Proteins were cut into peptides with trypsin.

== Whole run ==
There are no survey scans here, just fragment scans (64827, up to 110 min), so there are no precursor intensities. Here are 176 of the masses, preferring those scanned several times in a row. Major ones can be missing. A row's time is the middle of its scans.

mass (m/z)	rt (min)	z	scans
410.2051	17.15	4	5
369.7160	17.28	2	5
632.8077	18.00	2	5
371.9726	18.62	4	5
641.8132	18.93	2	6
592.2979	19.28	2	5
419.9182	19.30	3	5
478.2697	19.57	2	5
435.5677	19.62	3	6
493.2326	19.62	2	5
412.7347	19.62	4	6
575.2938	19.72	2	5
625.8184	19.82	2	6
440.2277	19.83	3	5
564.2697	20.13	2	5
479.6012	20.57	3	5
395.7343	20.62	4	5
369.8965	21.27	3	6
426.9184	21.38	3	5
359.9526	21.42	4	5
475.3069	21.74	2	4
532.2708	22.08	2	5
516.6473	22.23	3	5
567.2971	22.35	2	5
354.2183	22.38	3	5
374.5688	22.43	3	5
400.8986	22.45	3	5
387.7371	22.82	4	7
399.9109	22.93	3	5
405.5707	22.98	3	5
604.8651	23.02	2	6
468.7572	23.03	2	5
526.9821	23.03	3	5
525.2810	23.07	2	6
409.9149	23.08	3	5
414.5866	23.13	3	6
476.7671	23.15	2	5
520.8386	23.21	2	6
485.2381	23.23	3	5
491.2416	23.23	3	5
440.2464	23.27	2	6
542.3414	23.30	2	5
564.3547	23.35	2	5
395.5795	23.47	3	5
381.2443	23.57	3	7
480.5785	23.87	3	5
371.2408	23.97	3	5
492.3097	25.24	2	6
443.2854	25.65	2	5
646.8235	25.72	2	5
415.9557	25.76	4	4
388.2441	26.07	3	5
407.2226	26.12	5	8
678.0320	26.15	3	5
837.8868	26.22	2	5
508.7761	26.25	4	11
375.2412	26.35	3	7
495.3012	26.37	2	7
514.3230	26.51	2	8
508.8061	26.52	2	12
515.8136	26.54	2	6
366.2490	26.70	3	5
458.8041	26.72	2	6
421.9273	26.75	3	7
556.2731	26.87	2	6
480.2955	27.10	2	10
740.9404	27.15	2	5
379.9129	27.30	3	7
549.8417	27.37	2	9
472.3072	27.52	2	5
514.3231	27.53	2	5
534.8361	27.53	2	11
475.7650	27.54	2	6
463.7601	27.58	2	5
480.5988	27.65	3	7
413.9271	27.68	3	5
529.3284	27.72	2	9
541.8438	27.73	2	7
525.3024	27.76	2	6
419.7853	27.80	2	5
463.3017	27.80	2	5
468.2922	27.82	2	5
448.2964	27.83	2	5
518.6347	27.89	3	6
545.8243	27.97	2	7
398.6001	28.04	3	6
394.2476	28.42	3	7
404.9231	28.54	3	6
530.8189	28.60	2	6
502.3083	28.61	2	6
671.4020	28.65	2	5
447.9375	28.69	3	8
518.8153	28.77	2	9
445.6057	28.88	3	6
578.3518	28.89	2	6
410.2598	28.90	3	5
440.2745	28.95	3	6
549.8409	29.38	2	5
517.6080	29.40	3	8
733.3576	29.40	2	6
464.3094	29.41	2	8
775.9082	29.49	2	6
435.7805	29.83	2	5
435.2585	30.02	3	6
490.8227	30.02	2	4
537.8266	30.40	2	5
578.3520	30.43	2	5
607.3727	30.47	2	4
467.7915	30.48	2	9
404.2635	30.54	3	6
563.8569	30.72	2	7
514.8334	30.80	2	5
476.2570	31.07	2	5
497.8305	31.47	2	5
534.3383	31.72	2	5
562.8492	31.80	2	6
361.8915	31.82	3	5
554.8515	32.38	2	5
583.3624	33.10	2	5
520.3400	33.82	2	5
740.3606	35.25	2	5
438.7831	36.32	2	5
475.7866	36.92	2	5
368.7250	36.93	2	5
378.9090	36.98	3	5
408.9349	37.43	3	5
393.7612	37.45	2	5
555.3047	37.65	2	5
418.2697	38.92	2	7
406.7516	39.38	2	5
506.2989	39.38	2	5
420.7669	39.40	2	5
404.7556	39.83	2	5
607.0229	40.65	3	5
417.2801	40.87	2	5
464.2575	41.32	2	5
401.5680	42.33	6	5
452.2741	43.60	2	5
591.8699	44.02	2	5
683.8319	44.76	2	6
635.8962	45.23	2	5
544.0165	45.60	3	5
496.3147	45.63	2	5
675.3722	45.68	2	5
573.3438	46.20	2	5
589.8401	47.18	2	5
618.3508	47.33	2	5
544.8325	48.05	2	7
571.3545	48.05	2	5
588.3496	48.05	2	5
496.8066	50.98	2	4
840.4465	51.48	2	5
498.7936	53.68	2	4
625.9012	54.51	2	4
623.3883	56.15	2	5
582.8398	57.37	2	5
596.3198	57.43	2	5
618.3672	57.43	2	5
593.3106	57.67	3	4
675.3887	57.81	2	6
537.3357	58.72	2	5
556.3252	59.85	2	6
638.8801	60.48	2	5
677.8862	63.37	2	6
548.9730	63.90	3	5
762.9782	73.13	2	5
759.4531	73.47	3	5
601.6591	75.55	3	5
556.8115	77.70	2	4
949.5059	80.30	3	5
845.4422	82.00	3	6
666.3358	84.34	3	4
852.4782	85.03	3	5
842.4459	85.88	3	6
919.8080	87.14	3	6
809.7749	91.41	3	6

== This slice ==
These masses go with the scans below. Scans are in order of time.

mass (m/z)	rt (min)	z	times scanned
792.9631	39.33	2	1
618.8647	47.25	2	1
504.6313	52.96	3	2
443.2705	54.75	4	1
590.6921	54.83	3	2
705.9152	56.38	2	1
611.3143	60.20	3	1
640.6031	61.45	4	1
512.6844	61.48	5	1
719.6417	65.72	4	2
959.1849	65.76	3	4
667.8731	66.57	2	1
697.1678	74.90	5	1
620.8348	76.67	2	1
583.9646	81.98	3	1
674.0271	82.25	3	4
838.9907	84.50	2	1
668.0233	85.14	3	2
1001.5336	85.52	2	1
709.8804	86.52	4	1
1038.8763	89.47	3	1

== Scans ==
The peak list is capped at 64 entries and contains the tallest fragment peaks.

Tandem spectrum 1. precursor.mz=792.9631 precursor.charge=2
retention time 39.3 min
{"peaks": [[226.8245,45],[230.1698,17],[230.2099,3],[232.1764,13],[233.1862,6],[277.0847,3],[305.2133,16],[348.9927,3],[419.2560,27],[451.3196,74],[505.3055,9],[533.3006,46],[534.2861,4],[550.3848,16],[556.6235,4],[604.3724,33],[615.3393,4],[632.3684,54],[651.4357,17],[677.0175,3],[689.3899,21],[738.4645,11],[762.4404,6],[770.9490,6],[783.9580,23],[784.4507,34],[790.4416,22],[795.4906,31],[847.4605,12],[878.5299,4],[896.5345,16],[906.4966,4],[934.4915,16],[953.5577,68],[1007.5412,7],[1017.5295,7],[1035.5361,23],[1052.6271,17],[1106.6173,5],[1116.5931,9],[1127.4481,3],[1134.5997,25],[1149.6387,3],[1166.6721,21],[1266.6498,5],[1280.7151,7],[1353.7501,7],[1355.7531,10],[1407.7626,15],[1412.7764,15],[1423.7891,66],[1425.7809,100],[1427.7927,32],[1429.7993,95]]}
Labelled peaks: {"y1": 451.3196, "y7": 953.5577, "b3": 632.3684, "b2": 533.3006, "p-NH3 2+": 784.4507, "a3": 604.3724, "y5": 795.4906, "b1": 419.2560, "b9": 1134.5997, "b8": 1035.5361, "p-H2O 2+": 783.9580, "b5": 790.4416, "b4": 689.3899, "y9": 1166.6721, "y3": 651.4357, "y8": 1052.6271, "whole tag": 305.2133, "b7": 934.4915, "y6": 896.5345, "y2": 550.3848, "b6": 847.4605, "y4": 738.4645, "a2": 505.3055, "b9-H2O": 1116.5931, "b8-H2O": 1017.5295, "a8": 1007.5412, "a5": 762.4404, "a9": 1106.6173, "a7": 906.4966, "y6-H2O": 878.5299, "b3-NH3": 615.3393, "y9-NH3": 1149.6387}
Assignment: (+304.21)-NNVGTGSTVK(+304.21) (confident)

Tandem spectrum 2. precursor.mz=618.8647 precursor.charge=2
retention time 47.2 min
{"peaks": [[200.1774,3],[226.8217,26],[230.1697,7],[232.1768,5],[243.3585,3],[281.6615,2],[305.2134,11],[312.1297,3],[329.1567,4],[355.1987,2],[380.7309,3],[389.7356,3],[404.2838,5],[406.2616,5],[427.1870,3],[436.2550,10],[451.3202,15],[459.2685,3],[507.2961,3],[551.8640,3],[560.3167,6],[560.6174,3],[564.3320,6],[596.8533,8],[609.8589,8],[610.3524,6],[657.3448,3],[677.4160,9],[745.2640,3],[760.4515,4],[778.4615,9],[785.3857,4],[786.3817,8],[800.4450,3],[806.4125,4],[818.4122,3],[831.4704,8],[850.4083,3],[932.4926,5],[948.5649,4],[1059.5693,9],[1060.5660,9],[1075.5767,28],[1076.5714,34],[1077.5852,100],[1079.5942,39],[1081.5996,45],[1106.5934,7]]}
Labelled peaks: {"whole tag": 305.2134, "b5": 778.4615, "b4": 677.4160, "y8": 831.4704, "p-H2O 2+": 609.8589, "p-NH3 2+": 610.3524, "b3": 564.3320, "y5": 560.3167, "b1": 406.2616, "b5-H2O": 760.4515, "b7": 948.5649, "y3-NH3": 329.1567, "y4": 459.2685}
Assignment: (+304.21)-TGTITLGNR (fairly confident)

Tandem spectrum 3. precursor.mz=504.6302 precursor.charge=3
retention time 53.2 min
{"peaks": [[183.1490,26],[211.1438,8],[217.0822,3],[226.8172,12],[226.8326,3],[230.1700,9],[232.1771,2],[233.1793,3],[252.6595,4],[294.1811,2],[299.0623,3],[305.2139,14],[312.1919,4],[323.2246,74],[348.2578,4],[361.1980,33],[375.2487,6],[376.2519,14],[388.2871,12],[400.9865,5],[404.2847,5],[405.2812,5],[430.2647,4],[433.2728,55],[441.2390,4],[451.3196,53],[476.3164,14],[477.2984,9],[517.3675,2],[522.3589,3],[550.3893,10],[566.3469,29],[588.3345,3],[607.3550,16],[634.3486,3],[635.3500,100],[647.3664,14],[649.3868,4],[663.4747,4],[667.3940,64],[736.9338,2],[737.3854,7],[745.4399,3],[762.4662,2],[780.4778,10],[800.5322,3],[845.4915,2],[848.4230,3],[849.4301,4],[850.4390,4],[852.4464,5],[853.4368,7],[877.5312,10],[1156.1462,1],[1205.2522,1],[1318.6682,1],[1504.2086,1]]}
Labelled peaks: {"b3": 635.3500, "y3": 667.3940, "b1": 433.2728, "y1": 451.3196, "y2": 566.3469, "int PI-CO": 183.1490, "a3": 607.3550, "whole tag": 305.2139, "a2": 476.3164, "y4": 780.4778, "y5": 877.5312, "int PI": 211.1438, "a1": 405.2812, "y5-H2O 2+": 430.2647, "int PIT": 312.1919, "y3-H2O": 649.3868, "int TD": 217.0822, "b5": 845.4915, "int PIT-H2O": 294.1811, "y4-H2O": 762.4662}
Assignment: (+304.21)-QAMPITDK(+304.21) (confident)

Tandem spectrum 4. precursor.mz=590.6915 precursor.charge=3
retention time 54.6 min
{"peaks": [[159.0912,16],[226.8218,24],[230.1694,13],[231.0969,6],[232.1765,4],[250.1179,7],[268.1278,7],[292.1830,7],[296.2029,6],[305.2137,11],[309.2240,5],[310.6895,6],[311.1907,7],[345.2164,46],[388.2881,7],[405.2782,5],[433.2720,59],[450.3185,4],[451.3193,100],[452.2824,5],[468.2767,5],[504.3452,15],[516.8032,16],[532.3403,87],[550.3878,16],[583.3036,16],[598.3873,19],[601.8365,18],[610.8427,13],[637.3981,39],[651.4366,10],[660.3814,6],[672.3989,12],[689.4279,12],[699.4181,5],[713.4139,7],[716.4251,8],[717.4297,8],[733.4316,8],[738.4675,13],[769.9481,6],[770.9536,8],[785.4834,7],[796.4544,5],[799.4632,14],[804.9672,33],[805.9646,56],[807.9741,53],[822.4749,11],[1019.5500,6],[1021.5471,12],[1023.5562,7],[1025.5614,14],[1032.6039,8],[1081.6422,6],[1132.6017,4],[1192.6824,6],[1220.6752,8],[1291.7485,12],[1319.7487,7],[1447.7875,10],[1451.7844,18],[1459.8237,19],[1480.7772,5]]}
Labelled peaks: {"y1": 451.3193, "b3 2+": 345.2164, "b8-H2O 2+": 601.8365, "y2": 550.3878, "b6 2+": 516.8032, "b8 2+": 610.8427, "y4": 738.4675, "y9-H2O": 1291.7485, "b3-NH3": 672.3989, "b3": 689.4279, "whole tag": 305.2137, "y3": 651.4366, "b8": 1220.6752, "b6": 1032.6039, "b9": 1319.7487, "b4-NH3": 785.4834, "a8": 1192.6824, "y7": 1081.6422, "b9 2+": 660.3814, "b5 2+": 452.2824}
Assignment: (+304.21)-RLDITESTVK(+304.21) (confident)

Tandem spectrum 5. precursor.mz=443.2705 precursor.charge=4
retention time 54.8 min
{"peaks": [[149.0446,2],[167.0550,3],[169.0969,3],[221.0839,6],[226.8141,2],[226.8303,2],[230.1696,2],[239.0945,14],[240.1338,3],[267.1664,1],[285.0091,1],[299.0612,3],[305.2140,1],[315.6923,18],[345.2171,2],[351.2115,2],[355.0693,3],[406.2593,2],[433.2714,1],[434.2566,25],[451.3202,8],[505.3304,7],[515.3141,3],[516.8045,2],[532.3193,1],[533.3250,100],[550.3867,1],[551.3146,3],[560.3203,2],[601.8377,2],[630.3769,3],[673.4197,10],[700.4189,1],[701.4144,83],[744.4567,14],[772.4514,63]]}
Same neutral mass as scan 4, in a different charge state and at about the same time. Shared peaks include scan 4's b3 2+, b6 2+, y1 and y2.
Labelled peaks: {"y5 2+": 434.2566, "y1": 451.3202, "b7-H2O 2+": 551.3146, "b3 2+": 345.2171, "b7 2+": 560.3203, "b8-H2O 2+": 601.8377, "b6 2+": 516.8045, "whole tag": 305.2140, "y2": 550.3867, "y7-H2O 2+": 532.3193}
Assignment: (+304.21)-RLDITESTVK(+304.21) (fairly confident)

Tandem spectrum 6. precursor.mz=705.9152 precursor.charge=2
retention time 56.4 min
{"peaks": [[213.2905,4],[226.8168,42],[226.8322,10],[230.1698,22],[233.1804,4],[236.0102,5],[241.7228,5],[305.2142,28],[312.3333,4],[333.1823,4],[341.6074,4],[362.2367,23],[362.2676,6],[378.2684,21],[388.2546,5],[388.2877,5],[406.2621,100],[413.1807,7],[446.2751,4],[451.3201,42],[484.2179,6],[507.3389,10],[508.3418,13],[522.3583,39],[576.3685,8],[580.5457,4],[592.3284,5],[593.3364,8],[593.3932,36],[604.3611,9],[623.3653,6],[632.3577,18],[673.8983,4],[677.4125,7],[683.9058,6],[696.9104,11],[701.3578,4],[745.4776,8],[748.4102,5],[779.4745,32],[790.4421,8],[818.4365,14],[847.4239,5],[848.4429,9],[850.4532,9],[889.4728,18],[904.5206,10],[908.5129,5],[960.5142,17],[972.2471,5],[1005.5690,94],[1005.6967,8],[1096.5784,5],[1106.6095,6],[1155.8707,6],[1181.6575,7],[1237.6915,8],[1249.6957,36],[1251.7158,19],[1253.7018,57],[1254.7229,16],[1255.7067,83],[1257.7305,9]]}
Labelled peaks: {"b1": 406.2621, "y6": 1005.5690, "y1": 451.3201, "y2": 522.3583, "y3": 593.3932, "y4": 779.4745, "whole tag": 305.2142, "a1": 378.2684, "b3": 632.3577, "b5": 889.4728, "b6": 960.5142, "b4": 818.4365, "p-H2O 2+": 696.9104, "a3": 604.3611, "y3-NH3": 576.3685, "a4": 790.4421, "int PEW": 413.1807, "int PEWA": 484.2179, "y5": 908.5129}
Assignment: (+304.21)-TPEWAAK(+304.21) (confident)

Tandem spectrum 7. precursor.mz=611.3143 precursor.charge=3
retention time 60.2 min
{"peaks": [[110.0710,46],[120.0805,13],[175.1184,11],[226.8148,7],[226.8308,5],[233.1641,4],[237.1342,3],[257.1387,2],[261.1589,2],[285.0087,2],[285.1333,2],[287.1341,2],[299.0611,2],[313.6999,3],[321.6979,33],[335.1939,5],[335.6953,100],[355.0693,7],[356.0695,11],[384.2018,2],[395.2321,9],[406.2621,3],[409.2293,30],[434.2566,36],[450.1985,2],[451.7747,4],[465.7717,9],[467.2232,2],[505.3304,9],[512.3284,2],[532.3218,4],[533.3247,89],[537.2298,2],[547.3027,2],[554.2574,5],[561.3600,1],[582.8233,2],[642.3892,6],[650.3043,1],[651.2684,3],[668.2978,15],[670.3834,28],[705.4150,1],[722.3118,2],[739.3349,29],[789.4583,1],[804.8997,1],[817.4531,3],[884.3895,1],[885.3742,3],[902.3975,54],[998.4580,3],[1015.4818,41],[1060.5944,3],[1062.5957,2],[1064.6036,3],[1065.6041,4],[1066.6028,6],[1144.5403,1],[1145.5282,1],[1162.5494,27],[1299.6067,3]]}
Labelled peaks: {"b3 2+": 335.6953, "b2": 533.3247, "y7": 902.3975, "immonium H": 110.0710, "y8": 1015.4818, "b1": 434.2566, "b4 2+": 409.2293, "y6": 739.3349, "b3": 670.3834, "y9": 1162.5494, "y5": 668.2978, "immonium F": 120.0805, "y1": 175.1184, "b5 2+": 465.7717, "a2": 505.3304, "a3": 642.3892, "y4": 554.2574, "int FL-CO": 233.1641, "a1": 406.2621, "y7-NH3": 885.3742, "y10": 1299.6067, "b4": 817.4531, "y8-NH3": 998.4580, "y5-NH3": 651.2684, "int VH": 237.1342, "int FL": 261.1589, "y3": 467.2232, "b6 2+": 547.3027, "y3-NH3": 450.1985, "int HF-CO": 257.1387, "int VHF": 384.2018, "int HF": 285.1333, "b7 2+": 582.8233, "y2-NH3": 287.1341, "y6-NH3": 722.3118, "y4-NH3": 537.2298, "y9-NH3": 1145.5282, "y10 2+": 650.3043, "a4": 789.4583, "y7-H2O": 884.3895, "y9-H2O": 1144.5403}
Assignment: (+304.21)-EVHFLYANSYER (confident)

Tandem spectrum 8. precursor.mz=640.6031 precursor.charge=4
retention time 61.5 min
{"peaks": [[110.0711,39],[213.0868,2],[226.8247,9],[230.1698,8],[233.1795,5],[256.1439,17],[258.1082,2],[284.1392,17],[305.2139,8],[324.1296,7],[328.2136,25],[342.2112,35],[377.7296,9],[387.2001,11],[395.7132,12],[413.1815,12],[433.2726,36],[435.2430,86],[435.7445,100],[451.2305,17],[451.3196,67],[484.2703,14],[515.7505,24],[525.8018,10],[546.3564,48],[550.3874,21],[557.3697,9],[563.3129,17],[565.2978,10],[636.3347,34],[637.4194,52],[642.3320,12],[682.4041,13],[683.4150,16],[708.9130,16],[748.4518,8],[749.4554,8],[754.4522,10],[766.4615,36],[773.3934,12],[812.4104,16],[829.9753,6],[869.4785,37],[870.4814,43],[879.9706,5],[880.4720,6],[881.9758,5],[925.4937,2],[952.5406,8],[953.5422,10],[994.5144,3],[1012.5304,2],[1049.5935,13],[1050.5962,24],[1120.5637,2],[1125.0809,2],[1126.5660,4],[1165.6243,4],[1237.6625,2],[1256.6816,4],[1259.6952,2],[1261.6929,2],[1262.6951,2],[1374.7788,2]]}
Labelled peaks: {"y1": 451.3196, "immonium H": 110.0711, "b3": 636.3347, "b6 2+": 515.7505, "b5 2+": 451.2305, "y7 2+": 708.9130, "b4": 773.3934, "b4 2+": 387.2001, "b2": 565.2978, "y4 2+": 557.3697, "whole tag": 305.2139, "y9 2+": 829.9753}
Assignment: (+304.21)-EMAHQELGMDVMK(+304.21)K(+304.21) (confident)
Likely co-fragmented peptide: (+304.21)-QLHADPWESVK(+304.21), charge 3, m/z 640.03; its peaks: b2 546.3564, y2 550.3874, y3 637.4194, b3 683.4150, b4 754.4522, y4 766.4615, b5 869.4785, y5 952.5406, y6 1049.5935

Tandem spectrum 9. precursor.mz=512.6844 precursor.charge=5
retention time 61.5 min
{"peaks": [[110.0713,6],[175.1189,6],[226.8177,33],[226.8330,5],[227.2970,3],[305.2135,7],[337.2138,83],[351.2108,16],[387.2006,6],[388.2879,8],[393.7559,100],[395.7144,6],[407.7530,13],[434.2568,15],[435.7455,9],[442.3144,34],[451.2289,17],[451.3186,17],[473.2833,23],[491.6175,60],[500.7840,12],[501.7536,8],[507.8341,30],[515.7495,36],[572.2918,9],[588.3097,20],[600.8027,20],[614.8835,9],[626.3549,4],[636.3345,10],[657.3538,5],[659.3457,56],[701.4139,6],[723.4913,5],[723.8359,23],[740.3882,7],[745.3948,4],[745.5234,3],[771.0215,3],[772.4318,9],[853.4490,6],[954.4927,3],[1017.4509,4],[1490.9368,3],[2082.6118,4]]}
The same neutral mass as scan 8, at another charge and at about the same time. Shared peaks include scan 8's b3, b4 2+, b5 2+, b6 2+ and y1.
Labelled peaks: {"b6 2+": 515.7495, "y2 2+": 442.3144, "y3 2+": 507.8341, "b10 2+": 723.8359, "b8 2+": 600.8027, "b5 2+": 451.2289, "y1": 451.3186, "b1": 434.2568, "b3": 636.3345, "b7 2+": 572.2918, "y5 2+": 614.8835, "whole tag": 305.2135, "b4 2+": 387.2006, "immonium H": 110.0713}
Assignment: (+304.21)-EMAHQELGMDVMK(+304.21)K(+304.21) (confident)

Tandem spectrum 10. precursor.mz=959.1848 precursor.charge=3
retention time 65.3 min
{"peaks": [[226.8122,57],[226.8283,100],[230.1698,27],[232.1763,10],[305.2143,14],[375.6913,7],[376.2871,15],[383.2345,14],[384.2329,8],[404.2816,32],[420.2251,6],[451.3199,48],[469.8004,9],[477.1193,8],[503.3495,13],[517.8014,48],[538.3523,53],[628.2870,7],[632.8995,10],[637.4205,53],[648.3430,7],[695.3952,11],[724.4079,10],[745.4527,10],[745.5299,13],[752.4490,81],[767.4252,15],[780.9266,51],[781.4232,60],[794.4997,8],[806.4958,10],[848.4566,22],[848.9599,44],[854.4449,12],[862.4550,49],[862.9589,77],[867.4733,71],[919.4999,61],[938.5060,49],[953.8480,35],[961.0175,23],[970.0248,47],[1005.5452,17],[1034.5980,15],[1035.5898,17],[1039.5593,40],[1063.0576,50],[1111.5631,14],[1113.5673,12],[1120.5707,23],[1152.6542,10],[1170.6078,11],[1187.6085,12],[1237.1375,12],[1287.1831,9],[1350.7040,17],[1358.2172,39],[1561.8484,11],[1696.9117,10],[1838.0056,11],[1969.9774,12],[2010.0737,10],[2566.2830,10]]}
Labelled peaks: {"y4": 752.4490, "b12 2+ M+1": 862.9589, "y5": 867.4733, "b11 2+ M+1": 781.4232, "y2": 538.3523, "y3": 637.4205, "b11 2+": 780.9266, "y6": 938.5060, "b12 2+": 862.4550, "b6 2+": 517.8014, "y1": 451.3199, "y7": 1039.5593, "b1": 404.2816, "b14-NH3 2+": 961.0175, "a1": 376.2871, "b6": 1034.5980, "whole tag": 305.2143, "b17-NH3 2+": 1111.5631, "b2": 503.3495, "b9 2+": 695.3952}
Assignment: (+304.21)-VVYRPDINQGNYLTAN(+0.98)DVSK(+304.21) (confident)

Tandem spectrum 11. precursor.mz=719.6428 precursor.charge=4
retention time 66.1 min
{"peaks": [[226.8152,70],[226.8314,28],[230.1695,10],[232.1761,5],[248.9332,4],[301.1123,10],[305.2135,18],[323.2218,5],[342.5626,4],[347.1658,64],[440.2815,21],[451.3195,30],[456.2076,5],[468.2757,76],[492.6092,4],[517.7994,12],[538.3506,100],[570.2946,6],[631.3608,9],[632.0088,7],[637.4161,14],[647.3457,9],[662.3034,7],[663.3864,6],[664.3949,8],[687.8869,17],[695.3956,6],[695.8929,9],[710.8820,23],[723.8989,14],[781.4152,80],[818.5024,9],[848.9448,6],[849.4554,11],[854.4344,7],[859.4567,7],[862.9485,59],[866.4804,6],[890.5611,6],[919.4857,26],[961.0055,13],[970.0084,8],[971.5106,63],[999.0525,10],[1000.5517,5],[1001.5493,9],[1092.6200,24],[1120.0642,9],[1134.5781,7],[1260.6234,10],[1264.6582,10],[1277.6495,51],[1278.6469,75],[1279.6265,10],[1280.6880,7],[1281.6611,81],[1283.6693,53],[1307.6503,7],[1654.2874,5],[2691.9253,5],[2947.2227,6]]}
Same neutral mass as scan 10, in a different charge state. A modification may sit on another residue here, which would move the fragments between the two sites. Shared peaks include that scan's b6 2+, b9 2+, y1, y2 and y3.
Labelled peaks: {"y2": 538.3506, "b11 2+": 781.4152, "b12 2+": 862.9485, "y1": 451.3195, "b13 2+": 919.4857, "whole tag": 305.2135, "b10 2+": 723.8989, "y3": 637.4161, "b14-H2O 2+": 961.0055, "b6 2+": 517.7994, "y5-NH3": 849.4554, "int QGN(+0.98)": 301.1123, "b9 2+ M+1": 695.8929, "b8 2+": 631.3608, "b17 2+": 1120.0642, "b14 2+": 970.0084, "b12-NH3 2+": 854.4344, "b9 2+": 695.3956, "y5": 866.4804}
Assignment: (+304.21)-VVYRPDINQGN(+0.98)YLTANDVSK(+304.21) (confident)

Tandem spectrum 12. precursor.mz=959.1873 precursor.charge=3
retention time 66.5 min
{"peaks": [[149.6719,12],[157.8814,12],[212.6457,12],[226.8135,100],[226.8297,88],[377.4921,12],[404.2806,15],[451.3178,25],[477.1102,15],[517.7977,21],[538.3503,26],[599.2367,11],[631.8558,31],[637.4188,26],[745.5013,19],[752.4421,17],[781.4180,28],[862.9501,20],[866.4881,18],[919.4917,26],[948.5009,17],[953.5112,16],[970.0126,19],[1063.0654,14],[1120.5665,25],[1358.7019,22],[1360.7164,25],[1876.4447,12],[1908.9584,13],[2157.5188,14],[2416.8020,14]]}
Same neutral mass as scan 11, at another charge and at about the same time. A modification may sit on another residue here, which would move the fragments between the two sites. The peaks in common include scan 11's b11 2+, b12 2+, b13 2+, b14 2+, y1, y2, y3 and y5.
Labelled peaks: {"b8 2+": 631.8558, "b11 2+": 781.4180, "y3": 637.4188, "b13 2+": 919.4917, "y2": 538.3503, "y1": 451.3178, "b6 2+": 517.7977, "b12 2+": 862.9501, "b14 2+": 970.0126, "y5": 866.4881, "y4": 752.4421, "p-NH3 3+": 953.5112, "b1": 404.2806}
Assignment: (+304.21)-VVYRPDIN(+0.98)QGNYLTANDVSK(+304.21) (fairly confident)

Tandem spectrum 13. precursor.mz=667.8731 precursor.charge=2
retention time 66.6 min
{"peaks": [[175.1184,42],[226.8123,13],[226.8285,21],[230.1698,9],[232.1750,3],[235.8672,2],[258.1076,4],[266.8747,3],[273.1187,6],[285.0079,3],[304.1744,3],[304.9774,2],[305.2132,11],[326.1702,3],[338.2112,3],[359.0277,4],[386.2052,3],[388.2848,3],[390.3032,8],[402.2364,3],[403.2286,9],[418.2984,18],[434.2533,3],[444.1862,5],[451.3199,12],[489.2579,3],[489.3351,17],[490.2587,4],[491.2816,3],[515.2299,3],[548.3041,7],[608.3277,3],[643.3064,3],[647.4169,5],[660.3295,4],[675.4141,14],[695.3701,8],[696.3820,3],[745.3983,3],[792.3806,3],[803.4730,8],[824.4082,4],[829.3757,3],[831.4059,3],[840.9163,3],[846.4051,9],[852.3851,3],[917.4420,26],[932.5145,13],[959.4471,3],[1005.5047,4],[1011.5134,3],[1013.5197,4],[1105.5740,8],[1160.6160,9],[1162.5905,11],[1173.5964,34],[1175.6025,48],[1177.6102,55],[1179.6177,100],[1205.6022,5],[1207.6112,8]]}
Labelled peaks: {"y1": 175.1184, "y7": 917.4420, "b1": 418.2984, "b2": 489.3351, "b3": 675.4141, "b5": 932.5145, "whole tag": 305.2132, "b7": 1160.6160, "y3": 403.2286, "y6": 846.4051, "a1": 390.3032, "b4": 803.4730, "y2-NH3": 273.1187, "a3": 647.4169, "int WQE": 444.1862, "y5": 660.3295, "y3-NH3": 386.2052, "y5-NH3": 643.3064, "y6-NH3": 829.3757}
Assignment: (+304.21)-IAWQEIDR (confident)

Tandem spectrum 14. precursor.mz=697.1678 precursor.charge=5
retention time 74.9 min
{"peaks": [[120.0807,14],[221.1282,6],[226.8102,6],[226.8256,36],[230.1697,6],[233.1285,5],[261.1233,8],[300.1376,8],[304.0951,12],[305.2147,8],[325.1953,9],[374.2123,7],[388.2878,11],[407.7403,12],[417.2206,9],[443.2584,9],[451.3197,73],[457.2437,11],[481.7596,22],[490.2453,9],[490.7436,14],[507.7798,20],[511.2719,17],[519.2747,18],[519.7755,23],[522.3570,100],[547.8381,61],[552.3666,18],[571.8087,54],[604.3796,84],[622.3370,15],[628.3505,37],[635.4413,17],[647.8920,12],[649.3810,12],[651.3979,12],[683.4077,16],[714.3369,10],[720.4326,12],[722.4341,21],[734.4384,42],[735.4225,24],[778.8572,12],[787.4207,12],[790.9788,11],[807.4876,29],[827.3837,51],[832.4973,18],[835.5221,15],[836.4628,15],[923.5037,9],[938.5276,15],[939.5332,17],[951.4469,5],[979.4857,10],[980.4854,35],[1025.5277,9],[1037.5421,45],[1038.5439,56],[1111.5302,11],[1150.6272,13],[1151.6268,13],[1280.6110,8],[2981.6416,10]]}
Labelled peaks: {"b5 2+": 604.3796, "b4 2+": 547.8381, "y14 2+": 827.3837, "b7 2+": 734.4384, "b9-H2O 2+": 832.4973, "y4": 511.2719, "immonium F": 120.0807, "y6": 787.4207, "y13 2+": 778.8572, "b8 2+": 790.9788, "y12 2+": 714.3369, "y8": 1025.5277, "whole tag": 305.2147, "y3": 374.2123, "y16 2+": 951.4469}
Assignment: (+304.21)-DIEK(+304.21)LPYITFPEGSEEHTYLHAQR (fairly confident)

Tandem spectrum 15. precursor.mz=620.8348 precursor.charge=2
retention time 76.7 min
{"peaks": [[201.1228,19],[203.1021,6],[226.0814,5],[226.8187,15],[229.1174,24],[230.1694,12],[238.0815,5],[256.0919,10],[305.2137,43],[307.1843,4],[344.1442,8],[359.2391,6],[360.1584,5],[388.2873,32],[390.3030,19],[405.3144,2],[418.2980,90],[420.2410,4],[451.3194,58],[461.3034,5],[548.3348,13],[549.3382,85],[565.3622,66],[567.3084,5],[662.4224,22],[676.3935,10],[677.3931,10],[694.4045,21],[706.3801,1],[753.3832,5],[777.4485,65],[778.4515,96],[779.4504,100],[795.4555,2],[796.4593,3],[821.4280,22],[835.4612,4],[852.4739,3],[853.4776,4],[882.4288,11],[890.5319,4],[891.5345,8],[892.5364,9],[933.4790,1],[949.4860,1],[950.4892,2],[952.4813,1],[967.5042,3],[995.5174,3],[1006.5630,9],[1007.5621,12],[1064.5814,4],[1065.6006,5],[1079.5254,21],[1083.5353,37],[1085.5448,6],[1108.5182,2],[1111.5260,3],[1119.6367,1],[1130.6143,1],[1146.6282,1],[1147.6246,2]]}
Labelled peaks: {"whole tag": 305.2137, "y6": 821.4280, "b4": 882.4288, "y3": 359.2391, "b3": 753.3832, "b2": 567.3084, "b1": 420.2410, "b5": 995.5174}
Assignment: (+304.21)-DFWELAR (fairly confident)
Likely co-fragmented peptide: (+304.21)-IMIDLDGTENK(+304.21), charge 3, m/z 619.68; its peaks: y1 451.3194, b2 549.3382, y2 565.3622, b3 662.4224, y3 694.4045, b4 777.4485, y4 795.4555, y5 852.4739, b5 890.5319, y6 967.5042

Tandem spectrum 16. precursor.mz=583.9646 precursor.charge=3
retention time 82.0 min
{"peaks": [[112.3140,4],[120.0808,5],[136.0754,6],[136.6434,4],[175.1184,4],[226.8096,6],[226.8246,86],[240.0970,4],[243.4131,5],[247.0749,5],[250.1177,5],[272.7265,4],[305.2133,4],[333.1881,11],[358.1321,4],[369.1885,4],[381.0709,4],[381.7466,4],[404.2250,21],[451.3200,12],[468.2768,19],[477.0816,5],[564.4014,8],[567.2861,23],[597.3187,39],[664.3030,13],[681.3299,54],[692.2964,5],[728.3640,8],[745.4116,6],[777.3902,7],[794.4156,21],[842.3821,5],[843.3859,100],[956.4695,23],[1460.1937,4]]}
Labelled peaks: {"b4": 843.3859, "y6": 681.3299, "b2": 597.3187, "y5": 567.2861, "b5": 956.4695, "y7": 794.4156, "y4": 404.2250, "b1": 468.2768, "y6-NH3": 664.3030, "y3": 333.1881, "b3": 728.3640, "y7-NH3": 777.3902, "immonium Y": 136.0754, "int MD": 247.0749, "whole tag": 305.2133, "y1": 175.1184}
Assignment: (+304.21)-YEMDLLNYATGR (confident)

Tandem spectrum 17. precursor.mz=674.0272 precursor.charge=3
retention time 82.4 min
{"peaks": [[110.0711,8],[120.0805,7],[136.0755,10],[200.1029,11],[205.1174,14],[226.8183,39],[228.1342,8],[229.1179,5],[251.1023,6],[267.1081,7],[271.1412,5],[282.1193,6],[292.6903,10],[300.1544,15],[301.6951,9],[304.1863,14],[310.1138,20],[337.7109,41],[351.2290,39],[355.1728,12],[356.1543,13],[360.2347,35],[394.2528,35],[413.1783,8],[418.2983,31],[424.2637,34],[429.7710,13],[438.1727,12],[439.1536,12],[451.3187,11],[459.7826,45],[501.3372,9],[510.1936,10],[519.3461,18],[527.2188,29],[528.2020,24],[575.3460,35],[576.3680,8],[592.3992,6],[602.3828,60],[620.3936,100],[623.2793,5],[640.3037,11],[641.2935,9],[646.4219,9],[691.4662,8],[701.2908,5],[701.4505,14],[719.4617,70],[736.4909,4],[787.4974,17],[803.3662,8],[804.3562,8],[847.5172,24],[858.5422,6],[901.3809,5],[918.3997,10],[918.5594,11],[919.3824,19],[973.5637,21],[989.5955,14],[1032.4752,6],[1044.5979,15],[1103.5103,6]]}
Labelled peaks: {"b3": 620.3936, "b4": 719.4617, "b3-H2O": 602.3828, "b1": 418.2983, "y5": 527.2188, "b5": 847.5172, "b2": 519.3461, "int AID": 300.1544, "b4-H2O": 701.4505, "b7": 989.5955, "y3": 356.1543, "int NGHQ(+0.98)": 438.1727, "b6": 918.5594, "y6": 640.3037, "int QA": 200.1029, "y8": 918.3997, "immonium Y": 136.0755, "y5-NH3": 510.1936, "b2-H2O": 501.3372, "y4": 413.1783, "a4": 691.4662, "int VQ": 228.1342, "immonium H": 110.0711, "y7": 803.3662, "int HQ(+0.98)": 267.1081, "a3": 592.3992, "int ID": 229.1179, "y6-NH3": 623.2793, "int QAA": 271.1412}
Assignment: (+304.21)-ITTVQAAIDYINGHQ(+0.98)A (tentative); or (+304.21)-ITTVQAAIDYIN(+0.98)GHQA (doubtful)
Same sequence; the site is what is uncertain.

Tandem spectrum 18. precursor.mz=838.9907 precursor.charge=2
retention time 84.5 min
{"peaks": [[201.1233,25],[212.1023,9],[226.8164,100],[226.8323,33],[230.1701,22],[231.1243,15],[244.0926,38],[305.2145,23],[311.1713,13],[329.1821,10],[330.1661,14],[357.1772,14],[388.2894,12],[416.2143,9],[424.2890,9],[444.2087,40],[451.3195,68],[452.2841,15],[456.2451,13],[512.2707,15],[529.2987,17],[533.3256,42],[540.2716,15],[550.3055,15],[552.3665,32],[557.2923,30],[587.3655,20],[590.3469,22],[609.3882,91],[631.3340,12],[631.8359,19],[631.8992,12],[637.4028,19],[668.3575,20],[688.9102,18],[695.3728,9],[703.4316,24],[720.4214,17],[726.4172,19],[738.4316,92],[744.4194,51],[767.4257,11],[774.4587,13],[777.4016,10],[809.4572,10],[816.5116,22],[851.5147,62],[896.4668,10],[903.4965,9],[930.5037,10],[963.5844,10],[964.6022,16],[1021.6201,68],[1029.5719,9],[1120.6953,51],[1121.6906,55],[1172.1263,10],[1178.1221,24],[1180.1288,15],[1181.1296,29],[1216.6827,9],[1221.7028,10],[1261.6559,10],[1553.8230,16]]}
Labelled peaks: {"y4": 738.4316, "y3": 609.3882, "y1": 451.3195, "y7": 1021.6201, "y5": 851.5147, "y8 M+1": 1121.6906, "y8": 1120.6953, "b4": 444.2087, "y2": 552.3665, "b5": 557.2923, "b2": 201.1233, "whole tag": 305.2145, "a5": 529.2987, "y4-H2O": 720.4214, "y6": 964.6022, "b5-NH3": 540.2716, "b3": 330.1661, "int ENI": 357.1772, "int VENI": 456.2451, "b7-H2O": 695.3728, "a4": 416.2143}
Assignment: TVENIVGLIEGTK(+304.21) (confident)

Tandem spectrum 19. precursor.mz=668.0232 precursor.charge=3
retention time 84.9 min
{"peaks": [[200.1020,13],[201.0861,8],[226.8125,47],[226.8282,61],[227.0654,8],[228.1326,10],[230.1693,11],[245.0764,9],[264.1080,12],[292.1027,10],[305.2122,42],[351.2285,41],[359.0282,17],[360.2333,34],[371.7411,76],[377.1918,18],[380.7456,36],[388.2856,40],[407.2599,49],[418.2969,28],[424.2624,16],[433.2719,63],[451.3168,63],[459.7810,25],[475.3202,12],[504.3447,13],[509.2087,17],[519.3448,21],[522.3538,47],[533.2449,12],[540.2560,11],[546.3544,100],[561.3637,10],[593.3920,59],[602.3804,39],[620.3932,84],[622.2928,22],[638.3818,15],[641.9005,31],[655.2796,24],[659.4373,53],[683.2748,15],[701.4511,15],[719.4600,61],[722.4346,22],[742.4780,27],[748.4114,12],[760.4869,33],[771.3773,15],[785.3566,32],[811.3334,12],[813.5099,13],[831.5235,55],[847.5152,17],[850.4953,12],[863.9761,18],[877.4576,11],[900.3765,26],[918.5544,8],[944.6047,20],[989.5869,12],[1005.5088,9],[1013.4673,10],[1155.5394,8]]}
Labelled peaks: {"b3": 620.3932, "b4": 719.4600, "whole tag": 305.2122, "b3-H2O": 602.3804, "y7": 785.3566, "b1": 418.2969, "y8": 900.3765, "y6": 622.2928, "b2": 519.3448, "b5": 847.5152, "y5": 509.2087, "b4-H2O": 701.4511, "y2-H2O": 200.1020, "b7": 989.5869, "y9": 1013.4673, "int N(-17.03)GH": 292.1027, "y2-NH3": 201.0861, "y11": 1155.5394, "b6": 918.5544}
Assignment: (+304.21)-ITTVQAAIDYIN(-17.03)GHQA (tentative); or (+304.21)-ITTVQAAIDYINGHQ(-17.03)A (doubtful)
Same sequence; the site is what is uncertain.

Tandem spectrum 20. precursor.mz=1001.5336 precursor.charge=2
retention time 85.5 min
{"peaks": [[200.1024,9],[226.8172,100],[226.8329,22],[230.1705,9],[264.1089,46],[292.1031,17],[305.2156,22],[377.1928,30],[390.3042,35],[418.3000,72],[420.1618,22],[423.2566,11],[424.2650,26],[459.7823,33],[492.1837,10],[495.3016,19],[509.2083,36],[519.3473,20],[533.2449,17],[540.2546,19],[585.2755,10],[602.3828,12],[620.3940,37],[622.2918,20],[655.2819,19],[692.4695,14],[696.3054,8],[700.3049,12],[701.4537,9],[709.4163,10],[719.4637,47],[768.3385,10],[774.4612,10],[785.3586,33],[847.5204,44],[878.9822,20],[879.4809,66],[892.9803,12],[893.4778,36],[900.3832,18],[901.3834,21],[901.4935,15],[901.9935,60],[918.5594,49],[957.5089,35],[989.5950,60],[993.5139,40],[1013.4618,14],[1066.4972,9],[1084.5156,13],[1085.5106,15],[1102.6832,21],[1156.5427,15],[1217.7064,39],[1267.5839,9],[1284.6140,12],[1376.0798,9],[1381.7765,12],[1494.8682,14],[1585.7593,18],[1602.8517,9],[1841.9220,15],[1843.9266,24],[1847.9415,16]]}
Labelled peaks: {"b1": 418.3000, "b7": 989.5950, "b6": 918.5594, "b4": 719.4637, "b5": 847.5204, "b9": 1217.7064, "b3": 620.3940, "y5": 509.2083, "a1": 390.3042, "y7": 785.3586, "int N(-17.03)GHQ": 420.1618, "whole tag": 305.2156, "b8": 1102.6832, "y6": 622.2918, "b2": 519.3473, "y8": 900.3832, "int N(-17.03)GH": 292.1031, "y10 M+1": 1085.5106, "y9": 1013.4618, "y10": 1084.5156, "b3-H2O": 602.3828, "b14 2+": 892.9803, "y7-NH3": 768.3385, "y5-NH3": 492.1837, "y10-H2O": 1066.4972, "b4-H2O": 701.4537, "y2-H2O": 200.1024}
Assignment: (+304.21)-ITTVQAAIDYIN(-17.03)GHQA (leaning); or (+304.21)-ITTVQAAIDYINGHQ(-17.03)A (doubtful)
Same sequence; the site is what is uncertain.

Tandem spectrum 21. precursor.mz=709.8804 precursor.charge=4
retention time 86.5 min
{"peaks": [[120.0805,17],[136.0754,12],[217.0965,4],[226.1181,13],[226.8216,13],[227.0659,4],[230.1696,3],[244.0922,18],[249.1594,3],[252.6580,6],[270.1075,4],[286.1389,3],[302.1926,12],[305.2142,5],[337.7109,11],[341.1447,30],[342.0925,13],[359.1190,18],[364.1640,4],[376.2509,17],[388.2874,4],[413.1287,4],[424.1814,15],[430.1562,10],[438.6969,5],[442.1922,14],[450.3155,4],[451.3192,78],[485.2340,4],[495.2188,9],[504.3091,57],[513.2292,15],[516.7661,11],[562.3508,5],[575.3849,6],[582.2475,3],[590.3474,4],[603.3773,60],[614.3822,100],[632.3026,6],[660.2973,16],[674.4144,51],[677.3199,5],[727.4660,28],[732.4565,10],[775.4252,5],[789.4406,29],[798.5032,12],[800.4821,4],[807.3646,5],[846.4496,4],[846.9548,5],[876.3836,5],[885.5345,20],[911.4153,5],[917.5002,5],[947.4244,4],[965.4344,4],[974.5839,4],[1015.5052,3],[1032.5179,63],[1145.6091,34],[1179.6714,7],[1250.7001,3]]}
Labelled peaks: {"y2": 614.3822, "y1": 451.3192, "b7": 1032.5179, "b3": 603.3773, "b2": 504.3091, "b4": 674.4144, "b8": 1145.6091, "int PQD": 341.1447, "b5": 789.4406, "y3": 727.4660, "y5": 885.5345, "int DQ": 244.0922, "int DQD": 359.1190, "b1": 376.2509, "immonium F": 120.0805, "int PQDTAF": 660.2973, "int PQDTA": 513.2292, "int PQDT": 442.1922, "int PQ": 226.1181, "y4": 798.5032, "immonium Y": 136.0754, "int ADQD": 430.1562, "y7": 1179.6714, "a3": 575.3849, "whole tag": 305.2142, "b6": 917.5002, "y12 2+ M+1": 846.9548, "y12 2+": 846.4496, "b7-NH3": 1015.5052, "int VAD": 286.1389, "y8": 1250.7001}
Assignment: (+304.21)-AQVADQDIPQDTAFFSALYK(+304.21) (confident)
Likely co-fragmented peptide: (+304.21)-SGIIGLELESFSSAEAGR, charge 3, m/z 709.71; its peaks: b3 562.3508, y7 677.3199, b5 732.4565, y9 911.4153, b7 974.5839

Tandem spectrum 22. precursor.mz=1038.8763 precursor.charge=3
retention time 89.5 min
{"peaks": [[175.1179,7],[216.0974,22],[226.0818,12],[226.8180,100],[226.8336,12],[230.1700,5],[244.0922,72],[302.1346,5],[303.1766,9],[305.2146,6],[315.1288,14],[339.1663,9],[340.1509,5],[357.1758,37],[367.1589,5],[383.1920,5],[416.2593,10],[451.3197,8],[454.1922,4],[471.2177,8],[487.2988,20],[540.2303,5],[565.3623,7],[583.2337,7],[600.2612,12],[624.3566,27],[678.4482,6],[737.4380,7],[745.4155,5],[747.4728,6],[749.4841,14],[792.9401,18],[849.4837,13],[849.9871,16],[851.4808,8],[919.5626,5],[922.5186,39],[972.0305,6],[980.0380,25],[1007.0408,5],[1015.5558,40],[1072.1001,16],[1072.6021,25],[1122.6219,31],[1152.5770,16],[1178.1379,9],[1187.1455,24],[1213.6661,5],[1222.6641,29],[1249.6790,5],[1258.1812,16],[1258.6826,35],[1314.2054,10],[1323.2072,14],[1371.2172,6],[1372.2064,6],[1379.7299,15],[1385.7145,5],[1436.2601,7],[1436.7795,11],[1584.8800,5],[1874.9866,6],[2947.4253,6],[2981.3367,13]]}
Labelled peaks: {"b2": 244.0922, "y15 2+": 1015.5558, "y8": 922.5186, "b3": 357.1758, "y20 2+ M+1": 1258.6826, "y17 2+": 1122.6219, "y19 2+": 1222.6641, "y5": 624.3566, "y14 2+": 980.0380, "y16 2+ M+1": 1072.6021, "y18 2+": 1187.1455, "a2": 216.0974, "y4": 487.2988, "y11 2+": 792.9401, "y12 2+ M+1": 849.9871, "y10": 1152.5770, "y16 2+": 1072.1001, "y20 2+": 1258.1812, "y22 2+": 1379.7299, "int NEA": 315.1288, "y12 2+": 849.4837, "b2-H2O": 226.0818, "b5": 600.2612, "y3": 416.2593, "b3-H2O": 339.1663, "y2": 303.1766, "y18-H2O 2+": 1178.1379, "b4": 471.2177, "y7": 851.4808, "y6": 737.4380, "y23 2+": 1436.2601, "y1": 175.1179, "b5-NH3": 583.2337, "y22-NH3 2+": 1371.2172, "whole tag": 305.2146, "y11": 1584.8800, "y19-H2O 2+": 1213.6661, "y20-NH3 2+": 1249.6790, "b3-NH3": 340.1509, "y15-NH3 2+": 1007.0408, "int AET": 302.1346, "b4-NH3": 454.1922}
Assignment: NELNEAAETLANFLK(+304.21)DDANIHAIQR (confident)

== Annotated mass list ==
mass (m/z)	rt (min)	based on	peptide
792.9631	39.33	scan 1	(+304.21)-NNVGTGSTVK(+304.21)
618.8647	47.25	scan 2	(+304.21)-TGTITLGNR
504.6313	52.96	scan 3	(+304.21)-QAMPITDK(+304.21)
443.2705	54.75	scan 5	(+304.21)-RLDITESTVK(+304.21)
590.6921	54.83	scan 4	(+304.21)-RLDITESTVK(+304.21)
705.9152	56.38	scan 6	(+304.21)-TPEWAAK(+304.21)
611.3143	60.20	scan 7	(+304.21)-EVHFLYANSYER
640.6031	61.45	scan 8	(+304.21)-EMAHQELGMDVMK(+304.21)K(+304.21)
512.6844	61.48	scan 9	(+304.21)-EMAHQELGMDVMK(+304.21)K(+304.21)
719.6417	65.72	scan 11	(+304.21)-VVYRPDINQGN(+0.98)YLTANDVSK(+304.21)
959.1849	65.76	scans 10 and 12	(+304.21)-VVYRPDINQGNYLTAN(+0.98)DVSK(+304.21)
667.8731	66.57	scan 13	(+304.21)-IAWQEIDR
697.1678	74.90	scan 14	(+304.21)-DIEK(+304.21)LPYITFPEGSEEHTYLHAQR
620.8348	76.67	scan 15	(+304.21)-DFWELAR
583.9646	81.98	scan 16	(+304.21)-YEMDLLNYATGR
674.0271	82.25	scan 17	(+304.21)-ITTVQAAIDYINGHQ(+0.98)A (site uncertain)
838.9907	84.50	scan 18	TVENIVGLIEGTK(+304.21)
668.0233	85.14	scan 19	(+304.21)-ITTVQAAIDYIN(-17.03)GHQA (uncertain)
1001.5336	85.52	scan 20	(+304.21)-ITTVQAAIDYIN(-17.03)GHQA (uncertain)
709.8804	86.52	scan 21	(+304.21)-AQVADQDIPQDTAFFSALYK(+304.21)
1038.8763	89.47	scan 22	NELNEAAETLANFLK(+304.21)DDANIHAIQR